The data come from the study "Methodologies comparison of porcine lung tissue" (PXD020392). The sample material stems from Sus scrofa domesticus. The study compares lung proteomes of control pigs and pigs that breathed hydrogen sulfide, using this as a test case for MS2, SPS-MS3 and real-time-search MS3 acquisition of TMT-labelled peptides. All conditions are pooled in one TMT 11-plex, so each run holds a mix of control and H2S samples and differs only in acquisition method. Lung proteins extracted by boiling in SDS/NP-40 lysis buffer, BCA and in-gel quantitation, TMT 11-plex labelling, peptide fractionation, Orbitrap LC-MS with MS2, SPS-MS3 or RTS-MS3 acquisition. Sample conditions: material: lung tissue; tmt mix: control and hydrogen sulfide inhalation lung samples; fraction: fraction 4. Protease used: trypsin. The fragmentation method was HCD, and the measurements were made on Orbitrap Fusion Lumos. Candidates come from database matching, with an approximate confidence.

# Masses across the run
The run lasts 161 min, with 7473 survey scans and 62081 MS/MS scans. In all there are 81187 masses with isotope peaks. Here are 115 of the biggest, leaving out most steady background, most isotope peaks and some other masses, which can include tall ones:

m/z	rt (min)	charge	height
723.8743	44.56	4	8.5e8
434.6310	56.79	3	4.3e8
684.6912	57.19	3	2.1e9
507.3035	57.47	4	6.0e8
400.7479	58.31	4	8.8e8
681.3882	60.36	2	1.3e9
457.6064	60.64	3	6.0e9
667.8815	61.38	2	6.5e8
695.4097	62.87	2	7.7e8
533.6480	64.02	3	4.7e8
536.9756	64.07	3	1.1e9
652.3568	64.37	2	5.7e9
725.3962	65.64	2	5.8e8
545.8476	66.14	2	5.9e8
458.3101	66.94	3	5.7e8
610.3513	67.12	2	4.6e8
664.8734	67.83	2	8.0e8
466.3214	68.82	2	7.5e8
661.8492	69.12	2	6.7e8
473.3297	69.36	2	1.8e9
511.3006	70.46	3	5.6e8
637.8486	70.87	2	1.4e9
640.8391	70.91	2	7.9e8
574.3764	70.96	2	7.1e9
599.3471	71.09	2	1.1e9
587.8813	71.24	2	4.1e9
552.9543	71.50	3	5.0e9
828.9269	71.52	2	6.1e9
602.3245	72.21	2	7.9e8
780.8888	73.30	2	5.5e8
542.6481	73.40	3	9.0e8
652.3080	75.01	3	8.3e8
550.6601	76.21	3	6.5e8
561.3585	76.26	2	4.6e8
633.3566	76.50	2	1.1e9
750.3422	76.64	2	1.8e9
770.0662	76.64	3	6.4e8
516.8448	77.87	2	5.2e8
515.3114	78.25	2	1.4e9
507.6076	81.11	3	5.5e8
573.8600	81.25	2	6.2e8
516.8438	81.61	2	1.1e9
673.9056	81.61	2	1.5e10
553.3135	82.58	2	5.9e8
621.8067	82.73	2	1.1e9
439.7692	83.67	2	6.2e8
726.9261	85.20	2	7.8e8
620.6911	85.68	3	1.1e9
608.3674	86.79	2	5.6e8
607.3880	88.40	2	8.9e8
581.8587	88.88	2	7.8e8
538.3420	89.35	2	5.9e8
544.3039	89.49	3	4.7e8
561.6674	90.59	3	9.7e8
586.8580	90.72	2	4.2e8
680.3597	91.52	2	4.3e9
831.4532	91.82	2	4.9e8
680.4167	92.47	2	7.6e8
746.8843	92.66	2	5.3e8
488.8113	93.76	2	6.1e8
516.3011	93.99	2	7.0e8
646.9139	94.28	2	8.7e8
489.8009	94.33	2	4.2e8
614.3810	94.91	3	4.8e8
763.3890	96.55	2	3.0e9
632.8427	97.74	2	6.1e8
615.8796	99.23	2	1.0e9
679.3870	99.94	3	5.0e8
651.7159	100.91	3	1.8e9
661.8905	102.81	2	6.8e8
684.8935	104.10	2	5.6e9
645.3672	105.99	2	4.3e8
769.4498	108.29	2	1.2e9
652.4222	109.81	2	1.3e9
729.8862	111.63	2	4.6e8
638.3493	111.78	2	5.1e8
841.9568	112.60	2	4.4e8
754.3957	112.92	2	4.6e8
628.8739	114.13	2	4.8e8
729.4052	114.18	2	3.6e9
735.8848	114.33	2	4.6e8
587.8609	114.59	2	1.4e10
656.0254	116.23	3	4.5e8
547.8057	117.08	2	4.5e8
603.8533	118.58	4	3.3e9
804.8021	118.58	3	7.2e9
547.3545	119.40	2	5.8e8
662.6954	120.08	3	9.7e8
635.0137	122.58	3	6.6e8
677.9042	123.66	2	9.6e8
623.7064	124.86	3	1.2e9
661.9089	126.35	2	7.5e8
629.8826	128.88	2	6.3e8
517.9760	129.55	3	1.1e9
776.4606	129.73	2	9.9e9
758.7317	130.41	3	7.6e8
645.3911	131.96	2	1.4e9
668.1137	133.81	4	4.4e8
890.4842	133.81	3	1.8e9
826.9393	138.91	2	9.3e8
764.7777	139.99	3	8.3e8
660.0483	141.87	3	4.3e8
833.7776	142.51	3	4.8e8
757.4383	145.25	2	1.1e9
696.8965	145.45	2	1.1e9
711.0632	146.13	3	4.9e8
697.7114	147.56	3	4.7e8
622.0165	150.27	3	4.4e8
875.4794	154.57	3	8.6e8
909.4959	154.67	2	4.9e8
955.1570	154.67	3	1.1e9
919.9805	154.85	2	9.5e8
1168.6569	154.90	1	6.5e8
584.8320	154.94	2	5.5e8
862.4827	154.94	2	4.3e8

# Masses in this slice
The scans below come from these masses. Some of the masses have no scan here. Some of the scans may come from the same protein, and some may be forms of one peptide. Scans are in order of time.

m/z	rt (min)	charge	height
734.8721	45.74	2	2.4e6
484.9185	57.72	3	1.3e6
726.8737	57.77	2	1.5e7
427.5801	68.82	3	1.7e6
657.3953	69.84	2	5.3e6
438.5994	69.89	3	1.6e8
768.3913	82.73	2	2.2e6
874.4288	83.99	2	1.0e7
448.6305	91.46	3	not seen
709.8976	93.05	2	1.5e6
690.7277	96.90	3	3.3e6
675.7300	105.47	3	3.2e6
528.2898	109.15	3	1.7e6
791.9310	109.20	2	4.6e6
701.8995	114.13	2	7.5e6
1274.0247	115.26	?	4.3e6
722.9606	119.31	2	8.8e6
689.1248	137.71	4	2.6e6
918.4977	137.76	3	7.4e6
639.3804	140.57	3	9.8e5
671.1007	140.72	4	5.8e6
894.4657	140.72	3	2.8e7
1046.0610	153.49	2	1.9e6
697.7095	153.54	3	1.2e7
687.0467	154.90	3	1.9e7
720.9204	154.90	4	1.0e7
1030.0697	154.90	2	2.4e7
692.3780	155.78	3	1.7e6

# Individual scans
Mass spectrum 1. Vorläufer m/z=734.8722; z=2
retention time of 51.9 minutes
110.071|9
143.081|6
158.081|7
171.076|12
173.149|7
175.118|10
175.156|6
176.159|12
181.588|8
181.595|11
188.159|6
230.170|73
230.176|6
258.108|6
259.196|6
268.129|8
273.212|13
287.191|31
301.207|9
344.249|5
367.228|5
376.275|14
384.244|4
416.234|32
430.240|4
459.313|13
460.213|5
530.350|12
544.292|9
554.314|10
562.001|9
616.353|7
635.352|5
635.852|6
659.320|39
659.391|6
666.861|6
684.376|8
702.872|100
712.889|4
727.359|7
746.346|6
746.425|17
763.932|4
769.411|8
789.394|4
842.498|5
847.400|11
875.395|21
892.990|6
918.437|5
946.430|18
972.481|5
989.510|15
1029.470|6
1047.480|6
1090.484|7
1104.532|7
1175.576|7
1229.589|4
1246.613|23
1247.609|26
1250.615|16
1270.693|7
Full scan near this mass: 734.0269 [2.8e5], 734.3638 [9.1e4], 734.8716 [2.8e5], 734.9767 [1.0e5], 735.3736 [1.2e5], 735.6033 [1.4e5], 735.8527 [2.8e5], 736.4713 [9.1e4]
Top candidate: [+229.1629]-ADQDSEAM[+15.9949]K[+229.1629] (confidence 0.99)
Source protein: Talin 1 (TLN1, A0A8D0MJU2)
Ion assignments: 230.17 (intact tag), 273.21 (a1), 301.21 (b1), 376.28 (y1), 416.23 (b2), 459.31 (y2-CH4SO), 530.35 (y3-CH4SO), 544.29 (b3), 659.32 (b4), 659.39 (y4-CH4SO), 702.87 (p-CH4SO(2+)), 746.35 (b5), 746.43 (y5-CH4SO), 847.40 (a6), 875.40 (b6), 918.44 (a7), 946.43 (b7), 989.51 (y7-CH4SO), 1029.47 (b8-CH4SO), 1104.53 (y8-CH4SO)

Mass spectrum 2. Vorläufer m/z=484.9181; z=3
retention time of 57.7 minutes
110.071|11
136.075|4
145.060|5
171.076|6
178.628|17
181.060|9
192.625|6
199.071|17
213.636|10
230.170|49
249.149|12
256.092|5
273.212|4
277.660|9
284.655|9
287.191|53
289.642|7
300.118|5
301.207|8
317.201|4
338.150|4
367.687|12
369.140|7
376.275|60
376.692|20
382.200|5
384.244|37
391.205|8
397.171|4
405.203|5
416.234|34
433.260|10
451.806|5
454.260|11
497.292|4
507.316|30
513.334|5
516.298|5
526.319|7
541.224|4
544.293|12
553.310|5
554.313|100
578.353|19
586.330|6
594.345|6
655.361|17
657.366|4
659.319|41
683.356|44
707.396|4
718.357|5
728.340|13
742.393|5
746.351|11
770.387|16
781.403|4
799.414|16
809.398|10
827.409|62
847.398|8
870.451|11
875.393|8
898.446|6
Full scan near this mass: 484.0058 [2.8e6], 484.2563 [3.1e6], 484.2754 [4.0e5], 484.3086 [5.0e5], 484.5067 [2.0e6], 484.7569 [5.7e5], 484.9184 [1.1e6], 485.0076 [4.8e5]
Compared with scan 1, this peptide measures about 16.00 Da lighter. The peaks in common include that scan's b1, b2, b3, b4, b5, b6 and y1.
Top candidate: [+229.1629]-ADQDSEAMK[+229.1629] (confidence 0.99)
Source protein: Talin 1 (TLN1, A0A8D0MJU2)
Ion assignments: 230.17 (intact tag), 273.21 (a1), 301.21 (b1), 376.28 (y1), 416.23 (b2), 507.32 (y2), 516.30 (a3), 544.29 (b3), 578.35 (y3), 659.32 (b4), 707.40 (y4), 718.36 (a5), 728.34 (b5-H2O), 746.35 (b5), 847.40 (a6), 875.39 (b6)

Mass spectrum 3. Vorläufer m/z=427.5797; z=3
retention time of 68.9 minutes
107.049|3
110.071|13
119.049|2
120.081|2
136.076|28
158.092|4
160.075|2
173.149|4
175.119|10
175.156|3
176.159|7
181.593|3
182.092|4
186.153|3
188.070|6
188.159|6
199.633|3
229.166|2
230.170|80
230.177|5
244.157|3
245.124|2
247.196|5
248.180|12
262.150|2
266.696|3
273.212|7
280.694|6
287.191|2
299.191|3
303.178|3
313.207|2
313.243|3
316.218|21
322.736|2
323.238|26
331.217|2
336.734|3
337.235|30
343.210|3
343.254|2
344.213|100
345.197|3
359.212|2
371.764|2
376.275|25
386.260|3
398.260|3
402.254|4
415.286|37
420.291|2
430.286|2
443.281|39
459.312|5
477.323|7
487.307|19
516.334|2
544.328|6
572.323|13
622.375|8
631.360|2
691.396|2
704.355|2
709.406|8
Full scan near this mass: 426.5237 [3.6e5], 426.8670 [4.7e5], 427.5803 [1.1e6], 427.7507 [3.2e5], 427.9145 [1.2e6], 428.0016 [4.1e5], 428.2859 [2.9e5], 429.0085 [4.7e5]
Top candidate: [+229.1629]-NVES[-18.0106]YTK[+229.1629] (confidence 0.65); [+229.1629]-NVESYT[-18.0106]K[+229.1629] (confidence 0.20); something else (confidence 0.15)
The doubt is over which residue is modified.
Source protein: Dolichyl-diphosphooligosaccharide--protein glycosyltransferase subunit 1 (RPN1, Q9GMB0)
Ion assignments under the best match: 136.08 (Y immonium), 230.17 (intact tag), 316.22 (a1), 344.21 (b1), 376.28 (y1), 415.29 (a2), 443.28 (b2), 459.31 (y2-H2O), 477.32 (y2), 544.33 (a3), 572.32 (b3), 622.38 (y3-H2O), 691.40 (y4-H2O), 709.41 (y4)

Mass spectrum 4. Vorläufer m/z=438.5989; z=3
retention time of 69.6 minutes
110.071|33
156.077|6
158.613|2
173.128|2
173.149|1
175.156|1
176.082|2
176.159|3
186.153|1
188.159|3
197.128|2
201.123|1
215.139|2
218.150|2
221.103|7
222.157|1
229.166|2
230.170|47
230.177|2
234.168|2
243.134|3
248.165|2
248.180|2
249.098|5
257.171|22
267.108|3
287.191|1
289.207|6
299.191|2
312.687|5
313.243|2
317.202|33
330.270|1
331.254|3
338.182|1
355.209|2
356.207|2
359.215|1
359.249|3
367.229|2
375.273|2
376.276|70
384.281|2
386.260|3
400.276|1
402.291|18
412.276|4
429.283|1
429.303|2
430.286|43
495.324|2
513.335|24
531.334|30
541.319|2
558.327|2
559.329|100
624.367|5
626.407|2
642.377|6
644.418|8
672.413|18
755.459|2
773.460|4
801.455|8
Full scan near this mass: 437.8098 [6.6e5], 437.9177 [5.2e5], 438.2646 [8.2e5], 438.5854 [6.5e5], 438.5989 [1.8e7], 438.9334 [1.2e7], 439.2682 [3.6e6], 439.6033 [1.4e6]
Top candidate: [+229.1629]-SLELEHK[+229.1629] (confidence 0.99)
Source protein: Dolichyl-diphosphooligosaccharide--protein glycosyltransferase subunit 1 (RPN1, Q9GMB0)
Ion assignments: 110.07 (H immonium), 215.14 (internal LE-CO), 230.17 (intact tag), 243.13 (internal LE), 249.10 (internal EH-H2O), 257.17 (y2(2+)), 267.11 (internal EH), 289.21 (a1), 312.69 (y3-H2O(2+)), 317.20 (b1), 359.25 (y1-NH3), 376.28 (y1), 402.29 (a2), 412.28 (b2-H2O), 430.29 (b2), 495.32 (y2-H2O), 513.34 (y2), 531.33 (a3), 541.32 (b3-H2O), 559.33 (b3), 624.37 (y3-H2O), 642.38 (y3), 644.42 (a4), 672.41 (b4), 755.46 (y4), 773.46 (a5), 801.46 (b5)

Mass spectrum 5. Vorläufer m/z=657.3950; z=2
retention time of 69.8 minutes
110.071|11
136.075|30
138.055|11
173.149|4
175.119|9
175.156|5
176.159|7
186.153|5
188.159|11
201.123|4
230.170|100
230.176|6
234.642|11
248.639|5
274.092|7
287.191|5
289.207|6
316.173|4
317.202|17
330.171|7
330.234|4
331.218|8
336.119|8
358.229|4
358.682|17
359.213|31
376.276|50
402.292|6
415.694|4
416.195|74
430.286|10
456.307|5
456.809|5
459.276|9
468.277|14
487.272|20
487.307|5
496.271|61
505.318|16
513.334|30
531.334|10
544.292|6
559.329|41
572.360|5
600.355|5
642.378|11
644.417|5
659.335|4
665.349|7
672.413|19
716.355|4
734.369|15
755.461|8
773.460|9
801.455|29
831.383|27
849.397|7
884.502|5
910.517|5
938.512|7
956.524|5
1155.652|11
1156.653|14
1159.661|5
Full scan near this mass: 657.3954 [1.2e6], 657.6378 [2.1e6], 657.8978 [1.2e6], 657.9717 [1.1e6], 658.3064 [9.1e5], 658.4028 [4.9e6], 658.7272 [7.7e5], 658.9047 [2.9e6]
Same neutral mass as scan 4, at another charge and at about the same time. Shared peaks include that scan's b2, b3, b4, b5, y1, y2, y3 and y4.
Top candidate: [+229.1629]-SLELEHK[+229.1629] (confidence 0.99)
Source protein: Dolichyl-diphosphooligosaccharide--protein glycosyltransferase subunit 1 (RPN1, Q9GMB0)
Ion assignments: 110.07 (H immonium), 230.17 (intact tag), 289.21 (a1), 317.20 (b1), 376.28 (y1), 402.29 (a2), 430.29 (b2), 513.33 (y2), 531.33 (a3), 559.33 (b3), 642.38 (y3), 644.42 (a4), 672.41 (b4), 755.46 (y4), 773.46 (a5), 801.46 (b5), 884.50 (y5), 910.52 (a6), 938.51 (b6)

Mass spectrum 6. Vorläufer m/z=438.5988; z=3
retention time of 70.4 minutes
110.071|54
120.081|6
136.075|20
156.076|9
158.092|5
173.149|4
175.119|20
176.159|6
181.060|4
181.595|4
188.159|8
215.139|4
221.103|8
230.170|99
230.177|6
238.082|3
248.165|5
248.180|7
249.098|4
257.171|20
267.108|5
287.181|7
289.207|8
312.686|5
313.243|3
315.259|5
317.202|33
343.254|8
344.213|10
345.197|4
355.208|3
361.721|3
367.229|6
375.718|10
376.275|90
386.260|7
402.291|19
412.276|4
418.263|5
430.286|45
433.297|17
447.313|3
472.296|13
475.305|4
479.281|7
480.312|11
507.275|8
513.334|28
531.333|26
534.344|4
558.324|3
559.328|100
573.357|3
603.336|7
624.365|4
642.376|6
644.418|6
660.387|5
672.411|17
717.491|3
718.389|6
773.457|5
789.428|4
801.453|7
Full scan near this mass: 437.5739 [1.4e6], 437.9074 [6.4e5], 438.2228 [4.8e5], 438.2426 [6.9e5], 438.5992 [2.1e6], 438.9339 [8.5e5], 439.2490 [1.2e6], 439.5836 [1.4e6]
Same precursor as scan 4. Shared peaks include that scan's b2, b3, b4, b5, y1, y2, y2(2+) and y3.
Top candidate: [+229.1629]-SLELEHK[+229.1629] (confidence 0.99)
Source protein: Dolichyl-diphosphooligosaccharide--protein glycosyltransferase subunit 1 (RPN1, Q9GMB0)
Ion assignments: 110.07 (H immonium), 230.17 (intact tag), 249.10 (internal EH-H2O), 257.17 (y2(2+)), 267.11 (internal EH), 289.21 (a1), 312.69 (y3-H2O(2+)), 317.20 (b1), 376.28 (y1), 402.29 (a2), 412.28 (b2-H2O), 430.29 (b2), 513.33 (y2), 531.33 (a3), 559.33 (b3), 624.37 (y3-H2O), 642.38 (y3), 644.42 (a4), 672.41 (b4), 773.46 (a5), 801.45 (b5)

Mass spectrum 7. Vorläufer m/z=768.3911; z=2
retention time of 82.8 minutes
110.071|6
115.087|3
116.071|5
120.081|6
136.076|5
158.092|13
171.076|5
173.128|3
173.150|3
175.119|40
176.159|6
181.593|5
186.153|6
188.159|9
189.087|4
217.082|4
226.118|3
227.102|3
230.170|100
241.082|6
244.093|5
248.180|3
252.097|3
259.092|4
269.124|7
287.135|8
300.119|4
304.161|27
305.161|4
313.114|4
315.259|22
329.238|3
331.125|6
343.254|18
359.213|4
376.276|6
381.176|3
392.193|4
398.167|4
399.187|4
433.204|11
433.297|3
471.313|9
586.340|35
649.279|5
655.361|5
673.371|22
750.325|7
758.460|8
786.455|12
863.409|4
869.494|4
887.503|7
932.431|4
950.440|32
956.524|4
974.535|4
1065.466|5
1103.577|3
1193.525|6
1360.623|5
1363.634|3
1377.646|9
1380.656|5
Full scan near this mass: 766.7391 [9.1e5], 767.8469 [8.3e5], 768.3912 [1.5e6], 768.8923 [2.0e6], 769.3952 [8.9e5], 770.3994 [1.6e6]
Top candidate: [+229.1629]-IQDSLTSEEER (confidence 0.99)
Source protein: Partitioning defective 3 homolog (A0A8D1S3U6)
Ion assignments: 158.09 (y1-NH3), 171.08 (internal TS-H2O), 175.12 (y1), 189.09 (internal TS), 217.08 (internal SE), 230.17 (intact tag), 241.08 (internal EE-H2O), 244.09 (internal QD), 259.09 (internal EE), 287.14 (y2-NH3), 304.16 (y2), 313.11 (internal QDS-H2O), 315.26 (a1), 331.13 (internal QDS), 343.25 (b1), 433.20 (y3), 471.31 (b2), 586.34 (b3), 649.28 (y5), 655.36 (b4-H2O), 673.37 (b4), 750.33 (y6), 758.46 (a5), 786.46 (b5), 863.41 (y7), 869.49 (b6-H2O), 887.50 (b6), 932.43 (y8-H2O), 950.44 (y8), 956.52 (b7-H2O), 974.54 (b7), 1065.47 (y9), 1103.58 (b8), 1193.53 (y10)

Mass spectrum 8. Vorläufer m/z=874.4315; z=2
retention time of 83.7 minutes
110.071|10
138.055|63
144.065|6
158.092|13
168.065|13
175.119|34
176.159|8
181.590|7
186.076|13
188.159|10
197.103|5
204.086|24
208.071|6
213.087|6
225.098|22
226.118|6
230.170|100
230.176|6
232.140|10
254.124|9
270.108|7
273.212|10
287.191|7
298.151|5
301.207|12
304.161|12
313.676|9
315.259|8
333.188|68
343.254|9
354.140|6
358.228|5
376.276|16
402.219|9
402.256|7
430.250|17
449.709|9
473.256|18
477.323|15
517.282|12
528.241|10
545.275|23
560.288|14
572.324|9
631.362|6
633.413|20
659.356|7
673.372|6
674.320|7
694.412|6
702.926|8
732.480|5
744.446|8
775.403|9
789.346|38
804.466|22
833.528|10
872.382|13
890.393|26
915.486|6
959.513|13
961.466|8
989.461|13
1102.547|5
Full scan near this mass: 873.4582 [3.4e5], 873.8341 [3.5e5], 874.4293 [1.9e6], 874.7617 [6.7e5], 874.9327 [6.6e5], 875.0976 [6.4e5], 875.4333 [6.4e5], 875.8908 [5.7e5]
Top candidate: [+229.1629]-AEDEDTVLTPDGTR (confidence 0.99)
Source protein: Partitioning defective 3 homolog (A0A8D1S3U6)
Ion assignments: 158.09 (y1-NH3), 175.12 (y1), 230.17 (intact tag), 270.11 (internal PDG), 273.21 (a1), 301.21 (b1), 333.19 (y3), 402.26 (a2), 430.25 (b2), 517.28 (a3), 528.24 (y5-NH3), 545.28 (b3), 674.32 (b4), 789.35 (b5), 872.38 (b6-H2O), 890.39 (b6), 959.51 (y9), 961.47 (a7), 989.46 (b7), 1102.55 (b8)

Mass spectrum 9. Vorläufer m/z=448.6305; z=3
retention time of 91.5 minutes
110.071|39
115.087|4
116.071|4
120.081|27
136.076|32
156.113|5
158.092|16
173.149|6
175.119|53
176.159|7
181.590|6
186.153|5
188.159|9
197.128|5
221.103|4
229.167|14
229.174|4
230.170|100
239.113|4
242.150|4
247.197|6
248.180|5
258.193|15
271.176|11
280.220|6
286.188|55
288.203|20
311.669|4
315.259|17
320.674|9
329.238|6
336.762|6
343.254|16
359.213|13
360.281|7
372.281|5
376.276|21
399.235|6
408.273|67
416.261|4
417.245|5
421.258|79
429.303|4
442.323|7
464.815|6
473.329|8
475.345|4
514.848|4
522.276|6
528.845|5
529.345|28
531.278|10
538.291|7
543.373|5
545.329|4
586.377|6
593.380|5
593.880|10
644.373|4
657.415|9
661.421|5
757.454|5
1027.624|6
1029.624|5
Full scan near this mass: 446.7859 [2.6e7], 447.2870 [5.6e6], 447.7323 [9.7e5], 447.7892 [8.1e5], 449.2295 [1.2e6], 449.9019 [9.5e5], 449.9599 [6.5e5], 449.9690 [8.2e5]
Top candidate: [+229.1629]-K[+229.1629]LDIQLR (confidence 0.98)
Source protein: Partitioning defective 3 homolog (A0A8D1S3U6)
Ion assignments: 158.09 (y1-NH3), 175.12 (y1), 230.17 (intact tag), 271.18 (y2-NH3), 288.20 (y2), 399.24 (y3-NH3), 408.27 (b3(2+)), 416.26 (y3), 464.82 (b4(2+)), 528.85 (b5(2+)), 529.35 (y4), 644.37 (y5), 757.45 (y6)

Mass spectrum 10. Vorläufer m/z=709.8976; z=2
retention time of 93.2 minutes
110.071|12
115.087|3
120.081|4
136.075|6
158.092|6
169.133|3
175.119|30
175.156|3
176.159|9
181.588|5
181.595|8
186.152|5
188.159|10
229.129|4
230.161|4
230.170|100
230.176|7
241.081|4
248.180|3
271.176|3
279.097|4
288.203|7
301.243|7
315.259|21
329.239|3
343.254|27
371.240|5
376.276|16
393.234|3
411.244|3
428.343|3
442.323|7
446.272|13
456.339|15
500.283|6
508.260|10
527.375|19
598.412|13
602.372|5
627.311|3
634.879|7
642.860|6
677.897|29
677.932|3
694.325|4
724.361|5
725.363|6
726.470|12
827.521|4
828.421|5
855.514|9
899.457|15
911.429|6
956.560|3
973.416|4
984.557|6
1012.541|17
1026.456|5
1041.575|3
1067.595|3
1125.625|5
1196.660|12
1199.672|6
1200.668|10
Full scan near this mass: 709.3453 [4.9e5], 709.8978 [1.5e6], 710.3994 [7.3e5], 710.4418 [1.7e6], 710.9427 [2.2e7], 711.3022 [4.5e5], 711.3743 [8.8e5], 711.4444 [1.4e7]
Top candidate: [+229.1629]-IIAAQEEM[+15.9949]LR (confidence 0.99)
Source protein: Talin 1 (TLN1, A0A8D0MJU2)
Ion assignments: 158.09 (y1-NH3), 175.12 (y1), 230.17 (intact tag), 271.18 (y2-NH3), 288.20 (y2), 315.26 (a1), 343.25 (b1), 371.24 (y3-CH4SO), 428.34 (a2), 456.34 (b2), 500.28 (y4-CH4SO), 527.38 (b3), 598.41 (b4), 677.90 (p-CH4SO(2+)), 726.47 (b5), 827.52 (a6), 828.42 (y7-CH4SO), 855.51 (b6), 899.46 (y8-CH4SO), 956.56 (a7), 984.56 (b7), 1012.54 (y9-CH4SO), 1067.60 (b8-CH4SO)

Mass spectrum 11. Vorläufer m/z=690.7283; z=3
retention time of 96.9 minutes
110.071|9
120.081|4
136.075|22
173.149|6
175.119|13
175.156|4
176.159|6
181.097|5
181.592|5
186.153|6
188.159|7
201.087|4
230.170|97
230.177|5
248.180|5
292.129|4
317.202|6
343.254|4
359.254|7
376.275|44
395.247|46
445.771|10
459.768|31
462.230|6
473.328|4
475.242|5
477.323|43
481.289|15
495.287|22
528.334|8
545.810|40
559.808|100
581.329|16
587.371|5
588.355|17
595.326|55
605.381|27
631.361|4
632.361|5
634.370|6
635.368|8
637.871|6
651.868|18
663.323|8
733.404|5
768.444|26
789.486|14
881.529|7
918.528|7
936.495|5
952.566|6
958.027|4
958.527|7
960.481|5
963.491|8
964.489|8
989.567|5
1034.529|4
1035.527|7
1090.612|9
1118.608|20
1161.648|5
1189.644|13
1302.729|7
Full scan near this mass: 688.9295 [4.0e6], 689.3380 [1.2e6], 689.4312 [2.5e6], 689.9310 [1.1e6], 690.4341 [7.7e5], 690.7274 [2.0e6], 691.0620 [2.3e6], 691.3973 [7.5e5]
Top candidate: [+229.1629]-SK[+229.1629]DEAEALYQTK[+229.1629] (confidence 0.99)
Ion assignments: 136.08 (Y immonium), 201.09 (internal EA), 230.17 (intact tag), 292.13 (internal YQ), 317.20 (b1), 376.28 (y1), 395.25 (b3(2+)), 459.77 (b4(2+)), 477.32 (y2), 495.29 (b5(2+)), 559.81 (b6(2+)), 587.37 (y3-H2O), 588.36 (y3-NH3), 595.33 (b7(2+)), 605.38 (y3), 651.87 (b8(2+)), 733.40 (b9(2+)), 768.44 (y4), 789.49 (b3), 881.53 (y5), 918.53 (b4), 952.57 (y6), 989.57 (b5), 1090.61 (a6), 1118.61 (b6), 1161.65 (a7), 1189.64 (b7), 1302.73 (b8)

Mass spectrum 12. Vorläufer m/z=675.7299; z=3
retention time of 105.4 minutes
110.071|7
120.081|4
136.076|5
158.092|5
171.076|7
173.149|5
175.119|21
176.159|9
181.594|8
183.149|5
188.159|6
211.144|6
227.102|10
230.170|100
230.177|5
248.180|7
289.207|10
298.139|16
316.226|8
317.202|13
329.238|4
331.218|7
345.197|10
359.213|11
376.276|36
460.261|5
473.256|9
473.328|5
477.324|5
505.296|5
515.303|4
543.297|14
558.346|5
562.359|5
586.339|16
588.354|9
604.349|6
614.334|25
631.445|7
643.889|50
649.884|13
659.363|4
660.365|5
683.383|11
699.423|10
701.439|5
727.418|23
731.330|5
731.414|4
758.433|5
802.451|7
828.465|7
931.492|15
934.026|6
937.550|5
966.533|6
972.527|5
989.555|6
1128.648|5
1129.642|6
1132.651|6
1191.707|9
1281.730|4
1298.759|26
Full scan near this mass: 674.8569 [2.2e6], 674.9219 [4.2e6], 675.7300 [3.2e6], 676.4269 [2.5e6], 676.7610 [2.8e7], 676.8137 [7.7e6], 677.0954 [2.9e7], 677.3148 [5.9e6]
Top candidate: [+229.1629]-SPEALPLVNEDVK[+229.1629]R (confidence 0.99)
Source protein: Dolichyl-diphosphooligosaccharide--protein glycosyltransferase subunit 1 (RPN1, Q9GMB0)
Ion assignments: 158.09 (y1-NH3), 175.12 (y1), 230.17 (intact tag), 289.21 (a1), 298.14 (internal PEA), 316.23 (y3(2+)), 317.20 (b1), 515.30 (a3), 543.30 (b3), 586.34 (a4), 614.33 (b4), 631.45 (y3), 649.88 (y9(2+)), 699.42 (a5), 727.42 (b5), 937.55 (b7), 972.53 (y6-NH3), 989.56 (y6), 1132.65 (b9-H2O), 1281.73 (y9-NH3), 1298.76 (y9)

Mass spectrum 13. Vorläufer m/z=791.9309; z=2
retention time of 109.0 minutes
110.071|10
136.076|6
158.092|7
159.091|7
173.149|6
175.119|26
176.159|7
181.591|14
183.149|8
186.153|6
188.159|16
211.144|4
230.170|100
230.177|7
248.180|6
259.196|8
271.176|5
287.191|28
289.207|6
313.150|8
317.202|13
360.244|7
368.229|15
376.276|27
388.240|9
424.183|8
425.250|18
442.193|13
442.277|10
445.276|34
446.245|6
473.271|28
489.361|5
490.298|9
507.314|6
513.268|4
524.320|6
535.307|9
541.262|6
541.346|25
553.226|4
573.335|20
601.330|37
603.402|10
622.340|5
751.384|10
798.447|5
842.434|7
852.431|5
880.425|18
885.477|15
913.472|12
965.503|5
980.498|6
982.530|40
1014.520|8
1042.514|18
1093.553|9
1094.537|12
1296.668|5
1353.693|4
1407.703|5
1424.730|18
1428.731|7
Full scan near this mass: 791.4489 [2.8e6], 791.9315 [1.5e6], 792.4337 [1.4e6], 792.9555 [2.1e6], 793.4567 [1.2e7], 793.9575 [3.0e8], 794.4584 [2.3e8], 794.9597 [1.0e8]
Top candidate: [+229.1629]-GWQPSGAEVGPLR (confidence 0.99)
Source protein: Coiled-coil-helix-coiled-coil-helix domain containing 6 (A0A4X1TXE3)
Ion assignments: 158.09 (y1-NH3), 159.09 (W immonium), 175.12 (y1), 183.15 (internal PL-CO), 211.14 (internal PL), 230.17 (intact tag), 259.20 (a1), 271.18 (y2-NH3), 287.19 (b1), 313.15 (internal QPS), 368.23 (y3-NH3), 425.25 (y4-NH3), 442.19 (internal PSGAE), 442.28 (y4), 445.28 (a2), 473.27 (b2), 524.32 (y5-NH3), 541.26 (internal PSGAEV), 541.35 (y5), 573.34 (a3), 601.33 (b3), 798.45 (y8), 842.43 (b6), 885.48 (y9), 913.47 (b7), 965.50 (y10-NH3), 982.53 (y10), 1014.52 (a8), 1042.51 (b8), 1093.55 (y11-NH3), 1296.67 (y12)
Probably mixed in: [+229.1629]-SAFSEEVNIK[+229.1629], 2+, precursor 791.45. Ions: 376.28 (y1), 388.24 (b2), 489.36 (y2), 535.31 (b3), 603.40 (y3), 622.34 (b4), 751.38 (b5), 880.43 (b6)

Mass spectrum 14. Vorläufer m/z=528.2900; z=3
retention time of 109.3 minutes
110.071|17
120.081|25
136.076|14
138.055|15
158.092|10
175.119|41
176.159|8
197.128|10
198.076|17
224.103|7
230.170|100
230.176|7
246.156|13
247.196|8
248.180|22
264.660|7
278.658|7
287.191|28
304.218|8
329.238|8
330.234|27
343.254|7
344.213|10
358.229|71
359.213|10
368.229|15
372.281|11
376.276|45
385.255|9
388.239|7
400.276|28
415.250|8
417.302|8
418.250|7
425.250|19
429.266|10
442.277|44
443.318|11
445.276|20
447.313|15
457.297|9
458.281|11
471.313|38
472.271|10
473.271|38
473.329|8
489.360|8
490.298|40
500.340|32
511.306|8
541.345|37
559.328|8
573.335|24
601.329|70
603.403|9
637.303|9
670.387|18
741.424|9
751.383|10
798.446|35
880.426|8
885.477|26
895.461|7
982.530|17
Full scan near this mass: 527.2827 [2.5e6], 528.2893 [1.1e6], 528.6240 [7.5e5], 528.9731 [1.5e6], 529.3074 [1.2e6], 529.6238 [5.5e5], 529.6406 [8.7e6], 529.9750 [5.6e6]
Same neutral mass as scan 13, in a different charge state and at about the same time. Shared peaks include that scan's b2, b3, y1, y4, y5, y8, y9 and y10.
Top candidate: [+229.1629]-GWQPSGAEVGPLR (confidence 0.99)
Source protein: Coiled-coil-helix-coiled-coil-helix domain containing 6 (A0A4X1TXE3)
Ion assignments: 158.09 (y1-NH3), 175.12 (y1), 230.17 (intact tag), 287.19 (b1), 368.23 (y3-NH3), 385.26 (y3), 425.25 (y4-NH3), 442.28 (y4), 445.28 (a2), 473.27 (b2), 541.35 (y5), 573.34 (a3), 601.33 (b3), 670.39 (y6), 741.42 (y7), 798.45 (y8), 885.48 (y9), 895.46 (b7-H2O), 982.53 (y10)

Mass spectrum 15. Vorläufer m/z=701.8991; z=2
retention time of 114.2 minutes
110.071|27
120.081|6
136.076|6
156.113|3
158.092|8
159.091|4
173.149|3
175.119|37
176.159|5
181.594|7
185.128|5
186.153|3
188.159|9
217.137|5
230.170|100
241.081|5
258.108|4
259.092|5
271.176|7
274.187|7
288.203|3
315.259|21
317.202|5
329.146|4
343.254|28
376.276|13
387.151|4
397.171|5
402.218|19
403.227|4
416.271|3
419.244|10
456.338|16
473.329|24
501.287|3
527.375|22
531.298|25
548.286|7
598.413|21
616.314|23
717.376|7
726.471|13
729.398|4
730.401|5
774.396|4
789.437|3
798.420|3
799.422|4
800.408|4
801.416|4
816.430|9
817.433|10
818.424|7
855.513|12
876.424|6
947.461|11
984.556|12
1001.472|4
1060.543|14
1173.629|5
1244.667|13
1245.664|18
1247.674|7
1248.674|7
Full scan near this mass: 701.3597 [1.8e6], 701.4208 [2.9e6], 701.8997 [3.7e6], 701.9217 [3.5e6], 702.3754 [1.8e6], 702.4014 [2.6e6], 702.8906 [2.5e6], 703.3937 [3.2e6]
Compared with scan 10, the neutral mass is about 16.00 Da lighter. Shared peaks include that scan's b2, b3, b4, b5, b6, b7, y1 and y2.
Top candidate: [+229.1629]-IIAAQEEMLR (confidence 0.99)
Source protein: Talin 1 (TLN1, A0A8D0MJU2)
Ion assignments: 158.09 (y1-NH3), 175.12 (y1), 230.17 (intact tag), 271.18 (y2-NH3), 288.20 (y2), 315.26 (a1), 329.15 (internal AQE), 343.25 (b1), 387.15 (internal QEE), 402.22 (y3-NH3), 419.24 (y3), 456.34 (b2), 527.38 (b3), 548.29 (y4), 598.41 (b4), 726.47 (b5), 855.51 (b6), 876.42 (y7), 947.46 (y8), 984.56 (b7), 1060.54 (y9)

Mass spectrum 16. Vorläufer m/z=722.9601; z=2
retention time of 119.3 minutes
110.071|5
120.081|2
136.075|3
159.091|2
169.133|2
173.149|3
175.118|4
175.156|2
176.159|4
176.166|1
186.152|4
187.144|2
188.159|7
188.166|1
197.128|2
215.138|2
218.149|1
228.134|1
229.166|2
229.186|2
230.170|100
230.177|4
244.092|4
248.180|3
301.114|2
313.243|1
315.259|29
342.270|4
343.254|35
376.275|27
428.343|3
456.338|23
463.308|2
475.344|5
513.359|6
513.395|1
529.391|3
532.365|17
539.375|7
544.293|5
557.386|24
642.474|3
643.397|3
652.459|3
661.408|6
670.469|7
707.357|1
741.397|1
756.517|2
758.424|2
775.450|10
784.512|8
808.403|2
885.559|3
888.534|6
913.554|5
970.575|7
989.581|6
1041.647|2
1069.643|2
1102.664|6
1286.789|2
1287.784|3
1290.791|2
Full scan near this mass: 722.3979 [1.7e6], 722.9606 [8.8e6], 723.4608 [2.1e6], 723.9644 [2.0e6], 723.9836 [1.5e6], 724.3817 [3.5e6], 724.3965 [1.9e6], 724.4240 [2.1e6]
Top candidate: [+229.1629]-ILTLNEGVK[+229.1629] (confidence 0.99)
Source protein: Serine/threonine-protein phosphatase 2A activator (A0A8D1GTG2)
Ion assignments: 187.14 (internal LT-CO), 197.13 (internal LT-H2O), 215.14 (internal LT), 228.13 (internal LN), 230.17 (intact tag), 244.09 (internal NE), 301.11 (internal NEG), 315.26 (a1), 343.25 (b1), 376.28 (y1), 428.34 (a2), 456.34 (b2), 475.34 (y2), 529.39 (a3), 532.37 (y3), 539.38 (b3-H2O), 557.39 (b3), 642.47 (a4), 643.40 (y4-H2O), 652.46 (b4-H2O), 661.41 (y4), 670.47 (b4), 756.52 (a5), 758.42 (y5-NH3), 775.45 (y5), 784.51 (b5), 885.56 (a6), 888.53 (y6), 913.55 (b6), 970.58 (b7), 989.58 (y7), 1041.65 (a8), 1069.64 (b8), 1102.66 (y8)

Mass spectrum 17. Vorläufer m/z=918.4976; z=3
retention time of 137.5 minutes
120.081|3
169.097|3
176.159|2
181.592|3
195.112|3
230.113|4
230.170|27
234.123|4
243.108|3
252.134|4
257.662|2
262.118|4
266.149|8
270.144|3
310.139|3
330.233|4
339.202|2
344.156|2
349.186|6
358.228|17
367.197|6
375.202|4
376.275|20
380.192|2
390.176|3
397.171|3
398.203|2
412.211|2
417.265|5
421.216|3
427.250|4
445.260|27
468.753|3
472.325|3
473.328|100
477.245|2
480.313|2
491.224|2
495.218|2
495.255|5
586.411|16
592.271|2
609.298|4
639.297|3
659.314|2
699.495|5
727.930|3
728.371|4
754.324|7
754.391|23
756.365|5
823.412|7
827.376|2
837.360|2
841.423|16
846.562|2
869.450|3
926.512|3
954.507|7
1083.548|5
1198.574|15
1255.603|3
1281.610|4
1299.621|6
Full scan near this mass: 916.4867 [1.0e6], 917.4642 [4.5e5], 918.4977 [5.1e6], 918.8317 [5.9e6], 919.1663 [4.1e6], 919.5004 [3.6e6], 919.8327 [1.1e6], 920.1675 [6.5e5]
Top candidate: [+229.1629]-QSPPDSLEDTPPATQNFIIPK[+229.1629] (confidence 0.99)
Source protein: Serine/threonine-protein phosphatase 2A activator (A0A8D1GTG2)
Ion assignments: 120.08 (F immonium), 169.10 (internal PA), 195.11 (internal PP), 230.11 (internal TQ), 230.17 (intact tag), 234.12 (internal NF-CO), 243.11 (internal QN), 252.13 (internal PAT-H2O), 262.12 (internal NF), 266.15 (internal PPA), 270.14 (internal PAT), 310.14 (internal PPD), 330.23 (a1), 344.16 (internal TQN), 358.23 (b1), 367.20 (internal TPPA), 375.20 (internal NFI), 376.28 (y1), 390.18 (internal QNF), 397.17 (internal SPPD), 398.20 (internal PATQ), 417.27 (a2), 427.25 (b2-H2O), 445.26 (b2), 473.33 (y2), 491.22 (internal TQNF), 495.26 (internal PPATQ), 586.41 (y3), 609.30 (internal PPATQN), 639.30 (internal PPDSLE), 659.31 (internal PATQNF), 699.50 (y4), 727.93 (y11(2+)), 754.39 (b5), 823.41 (b6-H2O), 841.42 (b6), 846.56 (y5), 926.51 (a7), 954.51 (b7), 1083.55 (b8), 1198.57 (b9), 1281.61 (b10-H2O), 1299.62 (b10)

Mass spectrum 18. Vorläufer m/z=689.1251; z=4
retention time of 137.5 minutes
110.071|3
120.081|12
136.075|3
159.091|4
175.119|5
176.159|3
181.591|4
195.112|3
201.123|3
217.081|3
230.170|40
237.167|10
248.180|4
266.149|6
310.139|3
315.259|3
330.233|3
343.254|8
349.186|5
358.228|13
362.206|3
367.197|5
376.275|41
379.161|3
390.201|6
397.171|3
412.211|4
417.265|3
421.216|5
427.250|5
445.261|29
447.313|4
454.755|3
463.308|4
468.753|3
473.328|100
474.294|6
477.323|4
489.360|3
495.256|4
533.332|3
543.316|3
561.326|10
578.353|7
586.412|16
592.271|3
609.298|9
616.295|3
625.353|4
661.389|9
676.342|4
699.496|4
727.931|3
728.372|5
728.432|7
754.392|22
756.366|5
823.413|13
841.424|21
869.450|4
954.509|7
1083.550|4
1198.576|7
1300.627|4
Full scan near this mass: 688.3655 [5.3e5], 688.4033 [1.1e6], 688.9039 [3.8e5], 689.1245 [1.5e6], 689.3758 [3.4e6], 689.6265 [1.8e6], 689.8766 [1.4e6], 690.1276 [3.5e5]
Same neutral mass as scan 17, in a different charge state and at about the same time. Shared peaks include scan 17's b7, b8, b9, y1, y2, y3, y4 and y11(2+).
Top candidate: [+229.1629]-QSPPDSLEDTPPATQNFIIPK[+229.1629] (confidence 0.99)
Source protein: Serine/threonine-protein phosphatase 2A activator (A0A8D1GTG2)
Ion assignments: 120.08 (F immonium), 195.11 (internal PP), 201.12 (internal SL), 217.08 (internal DT), 230.17 (intact tag), 237.17 (y2(2+)), 266.15 (internal PPA), 310.14 (internal PPD), 330.23 (a1), 358.23 (b1), 367.20 (internal TPPA), 376.28 (y1), 397.17 (internal SPPD), 417.27 (a2), 427.25 (b2-H2O), 445.26 (b2), 473.33 (y2), 495.26 (internal PPATQ), 586.41 (y3), 609.30 (internal PPATQN), 699.50 (y4), 727.93 (y11(2+)), 754.39 (b5), 823.41 (b6-H2O), 841.42 (b6), 954.51 (b7), 1083.55 (b8), 1198.58 (b9)

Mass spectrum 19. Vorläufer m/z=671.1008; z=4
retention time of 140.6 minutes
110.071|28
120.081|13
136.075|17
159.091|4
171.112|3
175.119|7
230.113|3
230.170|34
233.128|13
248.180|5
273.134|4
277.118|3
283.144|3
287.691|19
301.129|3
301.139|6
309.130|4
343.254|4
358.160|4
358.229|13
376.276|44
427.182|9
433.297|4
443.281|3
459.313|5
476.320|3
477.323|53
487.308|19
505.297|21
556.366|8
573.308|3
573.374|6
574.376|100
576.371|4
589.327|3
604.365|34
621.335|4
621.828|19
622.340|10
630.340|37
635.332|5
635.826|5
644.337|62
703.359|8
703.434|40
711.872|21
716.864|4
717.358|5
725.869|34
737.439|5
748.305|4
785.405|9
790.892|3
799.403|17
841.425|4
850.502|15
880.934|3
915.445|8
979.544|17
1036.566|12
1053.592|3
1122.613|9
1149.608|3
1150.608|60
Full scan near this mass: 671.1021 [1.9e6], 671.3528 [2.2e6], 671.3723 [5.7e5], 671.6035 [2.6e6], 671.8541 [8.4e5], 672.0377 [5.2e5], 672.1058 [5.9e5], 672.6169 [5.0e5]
Top candidate: [+229.1629]-QFVVFEGNHYFYSPYPTK[+229.1629] (confidence 0.99)
Source protein: Dolichyl-diphosphooligosaccharide--protein glycosyltransferase subunit 1 (RPN1, Q9GMB0)
Ion assignments: 110.07 (H immonium), 120.08 (F immonium), 136.08 (Y immonium), 230.17 (intact tag), 273.13 (internal HY-CO), 277.12 (internal FE), 287.69 (y3(2+)), 301.13 (internal HY), 309.13 (internal GNH), 358.23 (b1), 376.28 (y1), 459.31 (y2-H2O), 477.32 (y2), 505.30 (b2), 556.37 (y3-H2O), 574.38 (y3), 576.37 (a3), 604.37 (b3), 635.33 (b9-H2O(2+)), 635.83 (b9-NH3(2+)), 644.34 (b9(2+)), 703.43 (b4), 716.86 (b10-H2O(2+)), 717.36 (b10-NH3(2+)), 725.87 (b10(2+)), 737.44 (y4), 790.89 (b11-NH3(2+)), 799.40 (b11(2+)), 850.50 (b5), 880.93 (b12(2+)), 915.45 (b13-H2O(2+)), 979.54 (b6), 1036.57 (b7), 1122.61 (a8), 1150.61 (b8)

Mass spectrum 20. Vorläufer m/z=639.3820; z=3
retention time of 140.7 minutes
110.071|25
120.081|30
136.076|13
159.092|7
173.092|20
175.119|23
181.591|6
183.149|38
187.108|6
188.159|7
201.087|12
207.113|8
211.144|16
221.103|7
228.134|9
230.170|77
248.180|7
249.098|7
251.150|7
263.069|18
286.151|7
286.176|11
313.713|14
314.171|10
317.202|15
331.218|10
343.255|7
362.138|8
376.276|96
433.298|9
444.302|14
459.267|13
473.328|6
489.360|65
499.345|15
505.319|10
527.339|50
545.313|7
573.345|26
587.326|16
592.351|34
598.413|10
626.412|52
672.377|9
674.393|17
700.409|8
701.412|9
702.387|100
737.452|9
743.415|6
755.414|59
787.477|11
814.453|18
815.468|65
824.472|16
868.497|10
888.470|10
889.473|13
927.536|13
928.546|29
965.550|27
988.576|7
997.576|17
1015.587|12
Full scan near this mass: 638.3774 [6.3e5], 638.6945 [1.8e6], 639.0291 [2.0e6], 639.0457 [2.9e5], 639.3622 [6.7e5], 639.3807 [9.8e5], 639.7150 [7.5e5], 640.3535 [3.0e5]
Top candidate: [+229.1629]-TIEEIISFQHLK[+229.1629] (confidence 0.99)
Source protein: Volume-regulated anion channel subunit LRRC8D (LRRC8D, A0A8D1Y396)
Ion assignments: 110.07 (H immonium), 120.08 (F immonium), 230.17 (intact tag), 251.15 (internal HL), 313.71 (y3(2+)), 331.22 (b1), 376.28 (y1), 444.30 (b2), 489.36 (y2), 573.35 (b3), 626.41 (y3), 674.39 (a4), 702.39 (b4), 737.45 (y4-NH3), 787.48 (a5), 815.47 (b5), 988.58 (y6), 997.58 (b7-H2O), 1015.59 (b7)
Probably mixed in: [+229.1629]-SPLVM[+15.9949]DVLNIQGVQR, 3+, precursor 638.69. Ions: 175.12 (y1), 459.27 (y4), 527.34 (b3), 587.33 (y5), 700.41 (y6), 814.45 (y7), 888.47 (b6), 927.54 (y8)

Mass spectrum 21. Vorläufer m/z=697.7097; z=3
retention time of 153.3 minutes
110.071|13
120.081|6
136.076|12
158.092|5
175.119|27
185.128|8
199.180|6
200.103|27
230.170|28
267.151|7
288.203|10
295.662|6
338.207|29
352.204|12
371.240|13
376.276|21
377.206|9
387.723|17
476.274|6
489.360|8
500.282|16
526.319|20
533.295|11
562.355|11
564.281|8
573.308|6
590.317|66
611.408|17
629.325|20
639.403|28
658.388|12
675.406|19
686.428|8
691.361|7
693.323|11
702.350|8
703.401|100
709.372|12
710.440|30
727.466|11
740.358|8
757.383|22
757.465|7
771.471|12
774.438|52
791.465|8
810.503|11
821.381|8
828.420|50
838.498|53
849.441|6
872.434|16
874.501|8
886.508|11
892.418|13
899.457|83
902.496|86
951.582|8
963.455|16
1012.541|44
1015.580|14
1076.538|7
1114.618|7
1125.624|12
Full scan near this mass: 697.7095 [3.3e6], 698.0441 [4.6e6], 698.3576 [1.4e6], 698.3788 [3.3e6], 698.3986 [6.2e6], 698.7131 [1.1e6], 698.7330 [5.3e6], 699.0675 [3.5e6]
Compared with scan 10, this peptide measures about 672.33 Da heavier. The peaks in common include scan 10's y1 and y2. Moved by the same mass: that scan's b1 to 1015.58 (b8 here).
Top candidate: [+229.1629]-M[+15.9949]VGGIAQIIAAQEEM[+15.9949]LR (confidence 0.99)
Source protein: Talin 1 (TLN1, A0A8D0MJU2)
Ion assignments: 158.09 (y1-NH3), 175.12 (y1), 230.17 (intact tag), 288.20 (y2), 371.24 (y3-CH4SO), 377.21 (b1), 476.27 (b2), 500.28 (y4-CH4SO), 526.32 (b4-CH4SO), 533.30 (b3), 564.28 (y4), 590.32 (b4), 629.33 (y5-CH4SO), 639.40 (b5-CH4SO), 675.41 (a5), 693.32 (y5), 703.40 (b5), 710.44 (b6-CH4SO), 757.38 (y6-CH4SO), 774.44 (b6), 821.38 (y6), 828.42 (y7-CH4SO), 838.50 (b7-CH4SO), 849.44 (y16-NH3(2+)), 874.50 (a7), 892.42 (y7), 899.46 (y8-CH4SO), 902.50 (b7), 951.58 (b8-CH4SO), 963.46 (y8), 1012.54 (y9-CH4SO), 1015.58 (b8), 1076.54 (y9), 1125.62 (y10-CH4SO)
Probably mixed in: [+229.1629]-ILTEAEIDAHLVALAER, 3+, precursor 698.40. Ions: 658.39 (y6), 686.43 (b4), 757.47 (b5), 771.47 (y7), 886.51 (b6), 1114.62 (b8)

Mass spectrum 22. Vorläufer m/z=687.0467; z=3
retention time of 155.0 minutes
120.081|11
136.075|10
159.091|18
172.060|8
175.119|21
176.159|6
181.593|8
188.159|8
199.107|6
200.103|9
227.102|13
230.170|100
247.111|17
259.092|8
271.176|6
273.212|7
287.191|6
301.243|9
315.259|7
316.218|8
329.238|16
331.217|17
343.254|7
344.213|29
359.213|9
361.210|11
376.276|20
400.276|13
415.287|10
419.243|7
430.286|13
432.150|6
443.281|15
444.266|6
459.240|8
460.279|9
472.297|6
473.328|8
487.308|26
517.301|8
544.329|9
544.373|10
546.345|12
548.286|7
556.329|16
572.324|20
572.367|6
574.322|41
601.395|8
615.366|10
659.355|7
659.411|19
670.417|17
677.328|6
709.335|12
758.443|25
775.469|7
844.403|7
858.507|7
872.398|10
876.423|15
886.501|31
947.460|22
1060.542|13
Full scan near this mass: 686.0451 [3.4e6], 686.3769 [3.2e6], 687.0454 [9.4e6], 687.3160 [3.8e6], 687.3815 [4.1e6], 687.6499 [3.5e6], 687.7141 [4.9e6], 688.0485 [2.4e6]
Compared with scan 15, this peptide measures about 656.33 Da heavier. Shared peaks include scan 15's y1, y3, y4, y7, y8 and y9.
Top candidate: [+229.1629]-MVGGIAQIIAAQEEMLR (confidence 0.99)
Source protein: Talin 1 (TLN1, A0A8D0MJU2)
Ion assignments: 175.12 (y1), 230.17 (intact tag), 271.18 (y2-NH3), 361.21 (b1), 419.24 (y3), 460.28 (b2), 517.30 (b3), 548.29 (y4), 574.32 (b4), 677.33 (y5), 758.44 (b6), 858.51 (a7), 876.42 (y7), 886.50 (b7), 947.46 (y8), 1060.54 (y9)

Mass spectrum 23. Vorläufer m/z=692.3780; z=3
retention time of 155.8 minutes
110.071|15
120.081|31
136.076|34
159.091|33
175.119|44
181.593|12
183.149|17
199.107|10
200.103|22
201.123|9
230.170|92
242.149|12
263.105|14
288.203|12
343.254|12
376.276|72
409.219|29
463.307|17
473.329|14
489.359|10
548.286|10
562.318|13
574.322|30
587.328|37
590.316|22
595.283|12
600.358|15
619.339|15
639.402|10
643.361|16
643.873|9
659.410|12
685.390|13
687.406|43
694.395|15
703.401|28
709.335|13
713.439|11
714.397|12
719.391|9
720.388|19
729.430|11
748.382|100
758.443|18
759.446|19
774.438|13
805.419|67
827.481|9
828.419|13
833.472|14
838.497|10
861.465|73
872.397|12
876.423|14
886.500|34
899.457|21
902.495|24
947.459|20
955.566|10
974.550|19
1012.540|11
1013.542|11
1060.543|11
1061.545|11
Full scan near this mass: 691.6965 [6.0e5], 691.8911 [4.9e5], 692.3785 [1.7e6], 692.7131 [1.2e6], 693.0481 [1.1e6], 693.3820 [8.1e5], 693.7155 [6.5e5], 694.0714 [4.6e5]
Against scan 21, the neutral mass is about 16.00 Da lighter. The peaks in common include that scan's b4, b5, b6, b7, y1 and y2. Moved by the same mass: that scan's y4 to 548.29, y7 to 876.42, y8 to 947.46, y9 to 1060.54.
Top candidate: [+229.1629]-M[+15.9949]VGGIAQIIAAQEEMLR (confidence 0.99)
Source protein: Talin 1 (TLN1, A0A8D0MJU2)
Ion assignments: 175.12 (y1), 230.17 (intact tag), 288.20 (y2), 548.29 (y4), 590.32 (b4), 639.40 (b5-CH4SO), 685.39 (b5-H2O), 703.40 (b5), 774.44 (b6), 838.50 (b7-CH4SO), 876.42 (y7), 902.50 (b7), 947.46 (y8), 1060.54 (y9), 1061.55 (y9+i)
Probably mixed in: [+229.1629]-QGFGELLQAVPLADSFR, 3+, precursor 693.05. Ions: 409.22 (y3), 562.32 (b3), 595.28 (y5), 619.34 (b4), 748.38 (b5), 805.42 (y7), 861.47 (b6), 974.55 (b7)

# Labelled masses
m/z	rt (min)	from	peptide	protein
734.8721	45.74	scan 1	[+229.1629]-ADQDSEAM[+15.9949]K[+229.1629]	TLN1
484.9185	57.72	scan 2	[+229.1629]-ADQDSEAMK[+229.1629]	TLN1
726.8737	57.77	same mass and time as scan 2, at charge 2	[+229.1629]-ADQDSEAMK[+229.1629]	TLN1
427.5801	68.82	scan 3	[+229.1629]-NVES[-18.0106]YTK[+229.1629] (site uncertain)	RPN1
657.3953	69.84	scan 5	[+229.1629]-SLELEHK[+229.1629]	RPN1
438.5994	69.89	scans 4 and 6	[+229.1629]-SLELEHK[+229.1629]	RPN1
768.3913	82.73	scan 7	[+229.1629]-IQDSLTSEEER	Partitioning defective 3 homolog (A0A8D1S3U6)
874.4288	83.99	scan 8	[+229.1629]-AEDEDTVLTPDGTR	Partitioning defective 3 homolog (A0A8D1S3U6)
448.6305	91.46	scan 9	[+229.1629]-K[+229.1629]LDIQLR	Partitioning defective 3 homolog (A0A8D1S3U6)
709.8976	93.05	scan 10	[+229.1629]-IIAAQEEM[+15.9949]LR	TLN1
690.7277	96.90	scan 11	[+229.1629]-SK[+229.1629]DEAEALYQTK[+229.1629]	-
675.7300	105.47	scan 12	[+229.1629]-SPEALPLVNEDVK[+229.1629]R	RPN1
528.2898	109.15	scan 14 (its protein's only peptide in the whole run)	[+229.1629]-GWQPSGAEVGPLR	Coiled-coil-helix-coiled-coil-helix domain containing 6 (A0A4X1TXE3) (rests on one peptide)
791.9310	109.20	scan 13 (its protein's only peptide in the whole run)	[+229.1629]-GWQPSGAEVGPLR	Coiled-coil-helix-coiled-coil-helix domain containing 6 (A0A4X1TXE3) (rests on one peptide)
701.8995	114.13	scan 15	[+229.1629]-IIAAQEEMLR	TLN1
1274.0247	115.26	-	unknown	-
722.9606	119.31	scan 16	[+229.1629]-ILTLNEGVK[+229.1629]	Serine/threonine-protein phosphatase 2A activator (A0A8D1GTG2)
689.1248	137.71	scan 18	[+229.1629]-QSPPDSLEDTPPATQNFIIPK[+229.1629]	Serine/threonine-protein phosphatase 2A activator (A0A8D1GTG2)
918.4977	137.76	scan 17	[+229.1629]-QSPPDSLEDTPPATQNFIIPK[+229.1629]	Serine/threonine-protein phosphatase 2A activator (A0A8D1GTG2)
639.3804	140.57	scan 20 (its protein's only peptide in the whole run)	[+229.1629]-TIEEIISFQHLK[+229.1629]	LRRC8D (rests on one peptide)
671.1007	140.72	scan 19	[+229.1629]-QFVVFEGNHYFYSPYPTK[+229.1629]	RPN1
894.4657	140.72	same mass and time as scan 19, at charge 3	[+229.1629]-QFVVFEGNHYFYSPYPTK[+229.1629]	RPN1
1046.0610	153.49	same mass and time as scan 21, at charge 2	[+229.1629]-M[+15.9949]VGGIAQIIAAQEEM[+15.9949]LR	TLN1
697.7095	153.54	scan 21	[+229.1629]-M[+15.9949]VGGIAQIIAAQEEM[+15.9949]LR	TLN1
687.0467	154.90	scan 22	[+229.1629]-MVGGIAQIIAAQEEMLR	TLN1
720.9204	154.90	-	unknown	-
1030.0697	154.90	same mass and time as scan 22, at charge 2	[+229.1629]-MVGGIAQIIAAQEEMLR	TLN1
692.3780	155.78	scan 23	[+229.1629]-M[+15.9949]VGGIAQIIAAQEEMLR	TLN1

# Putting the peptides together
- Scans 1, 2, 10, 15, 21, 22 and 23: 3 peptides of Talin 1 (TLN1, A0A8D0MJU2). These scans cover residues 2513-2521 and 2561-2577 of its 2608 residues.
- Scans 3, 4, 5, 6, 12 and 19: 4 peptides of Dolichyl-diphosphooligosaccharide--protein glycosyltransferase subunit 1 (RPN1, Q9GMB0). These scans cover residues 26-39, 153-170, 182-188 and 519-525 of its 608 residues.
- Scans 7, 8 and 9: 3 peptides of Partitioning defective 3 homolog (A0A8D1S3U6). These scans cover residues 476-482, 575-588 and 1044-1054 of its 1355 residues.
- Scans 16, 17 and 18: 2 peptides of Serine/threonine-protein phosphatase 2A activator (A0A8D1GTG2). These scans cover residues 55-75 and 100-108 of its 409 residues.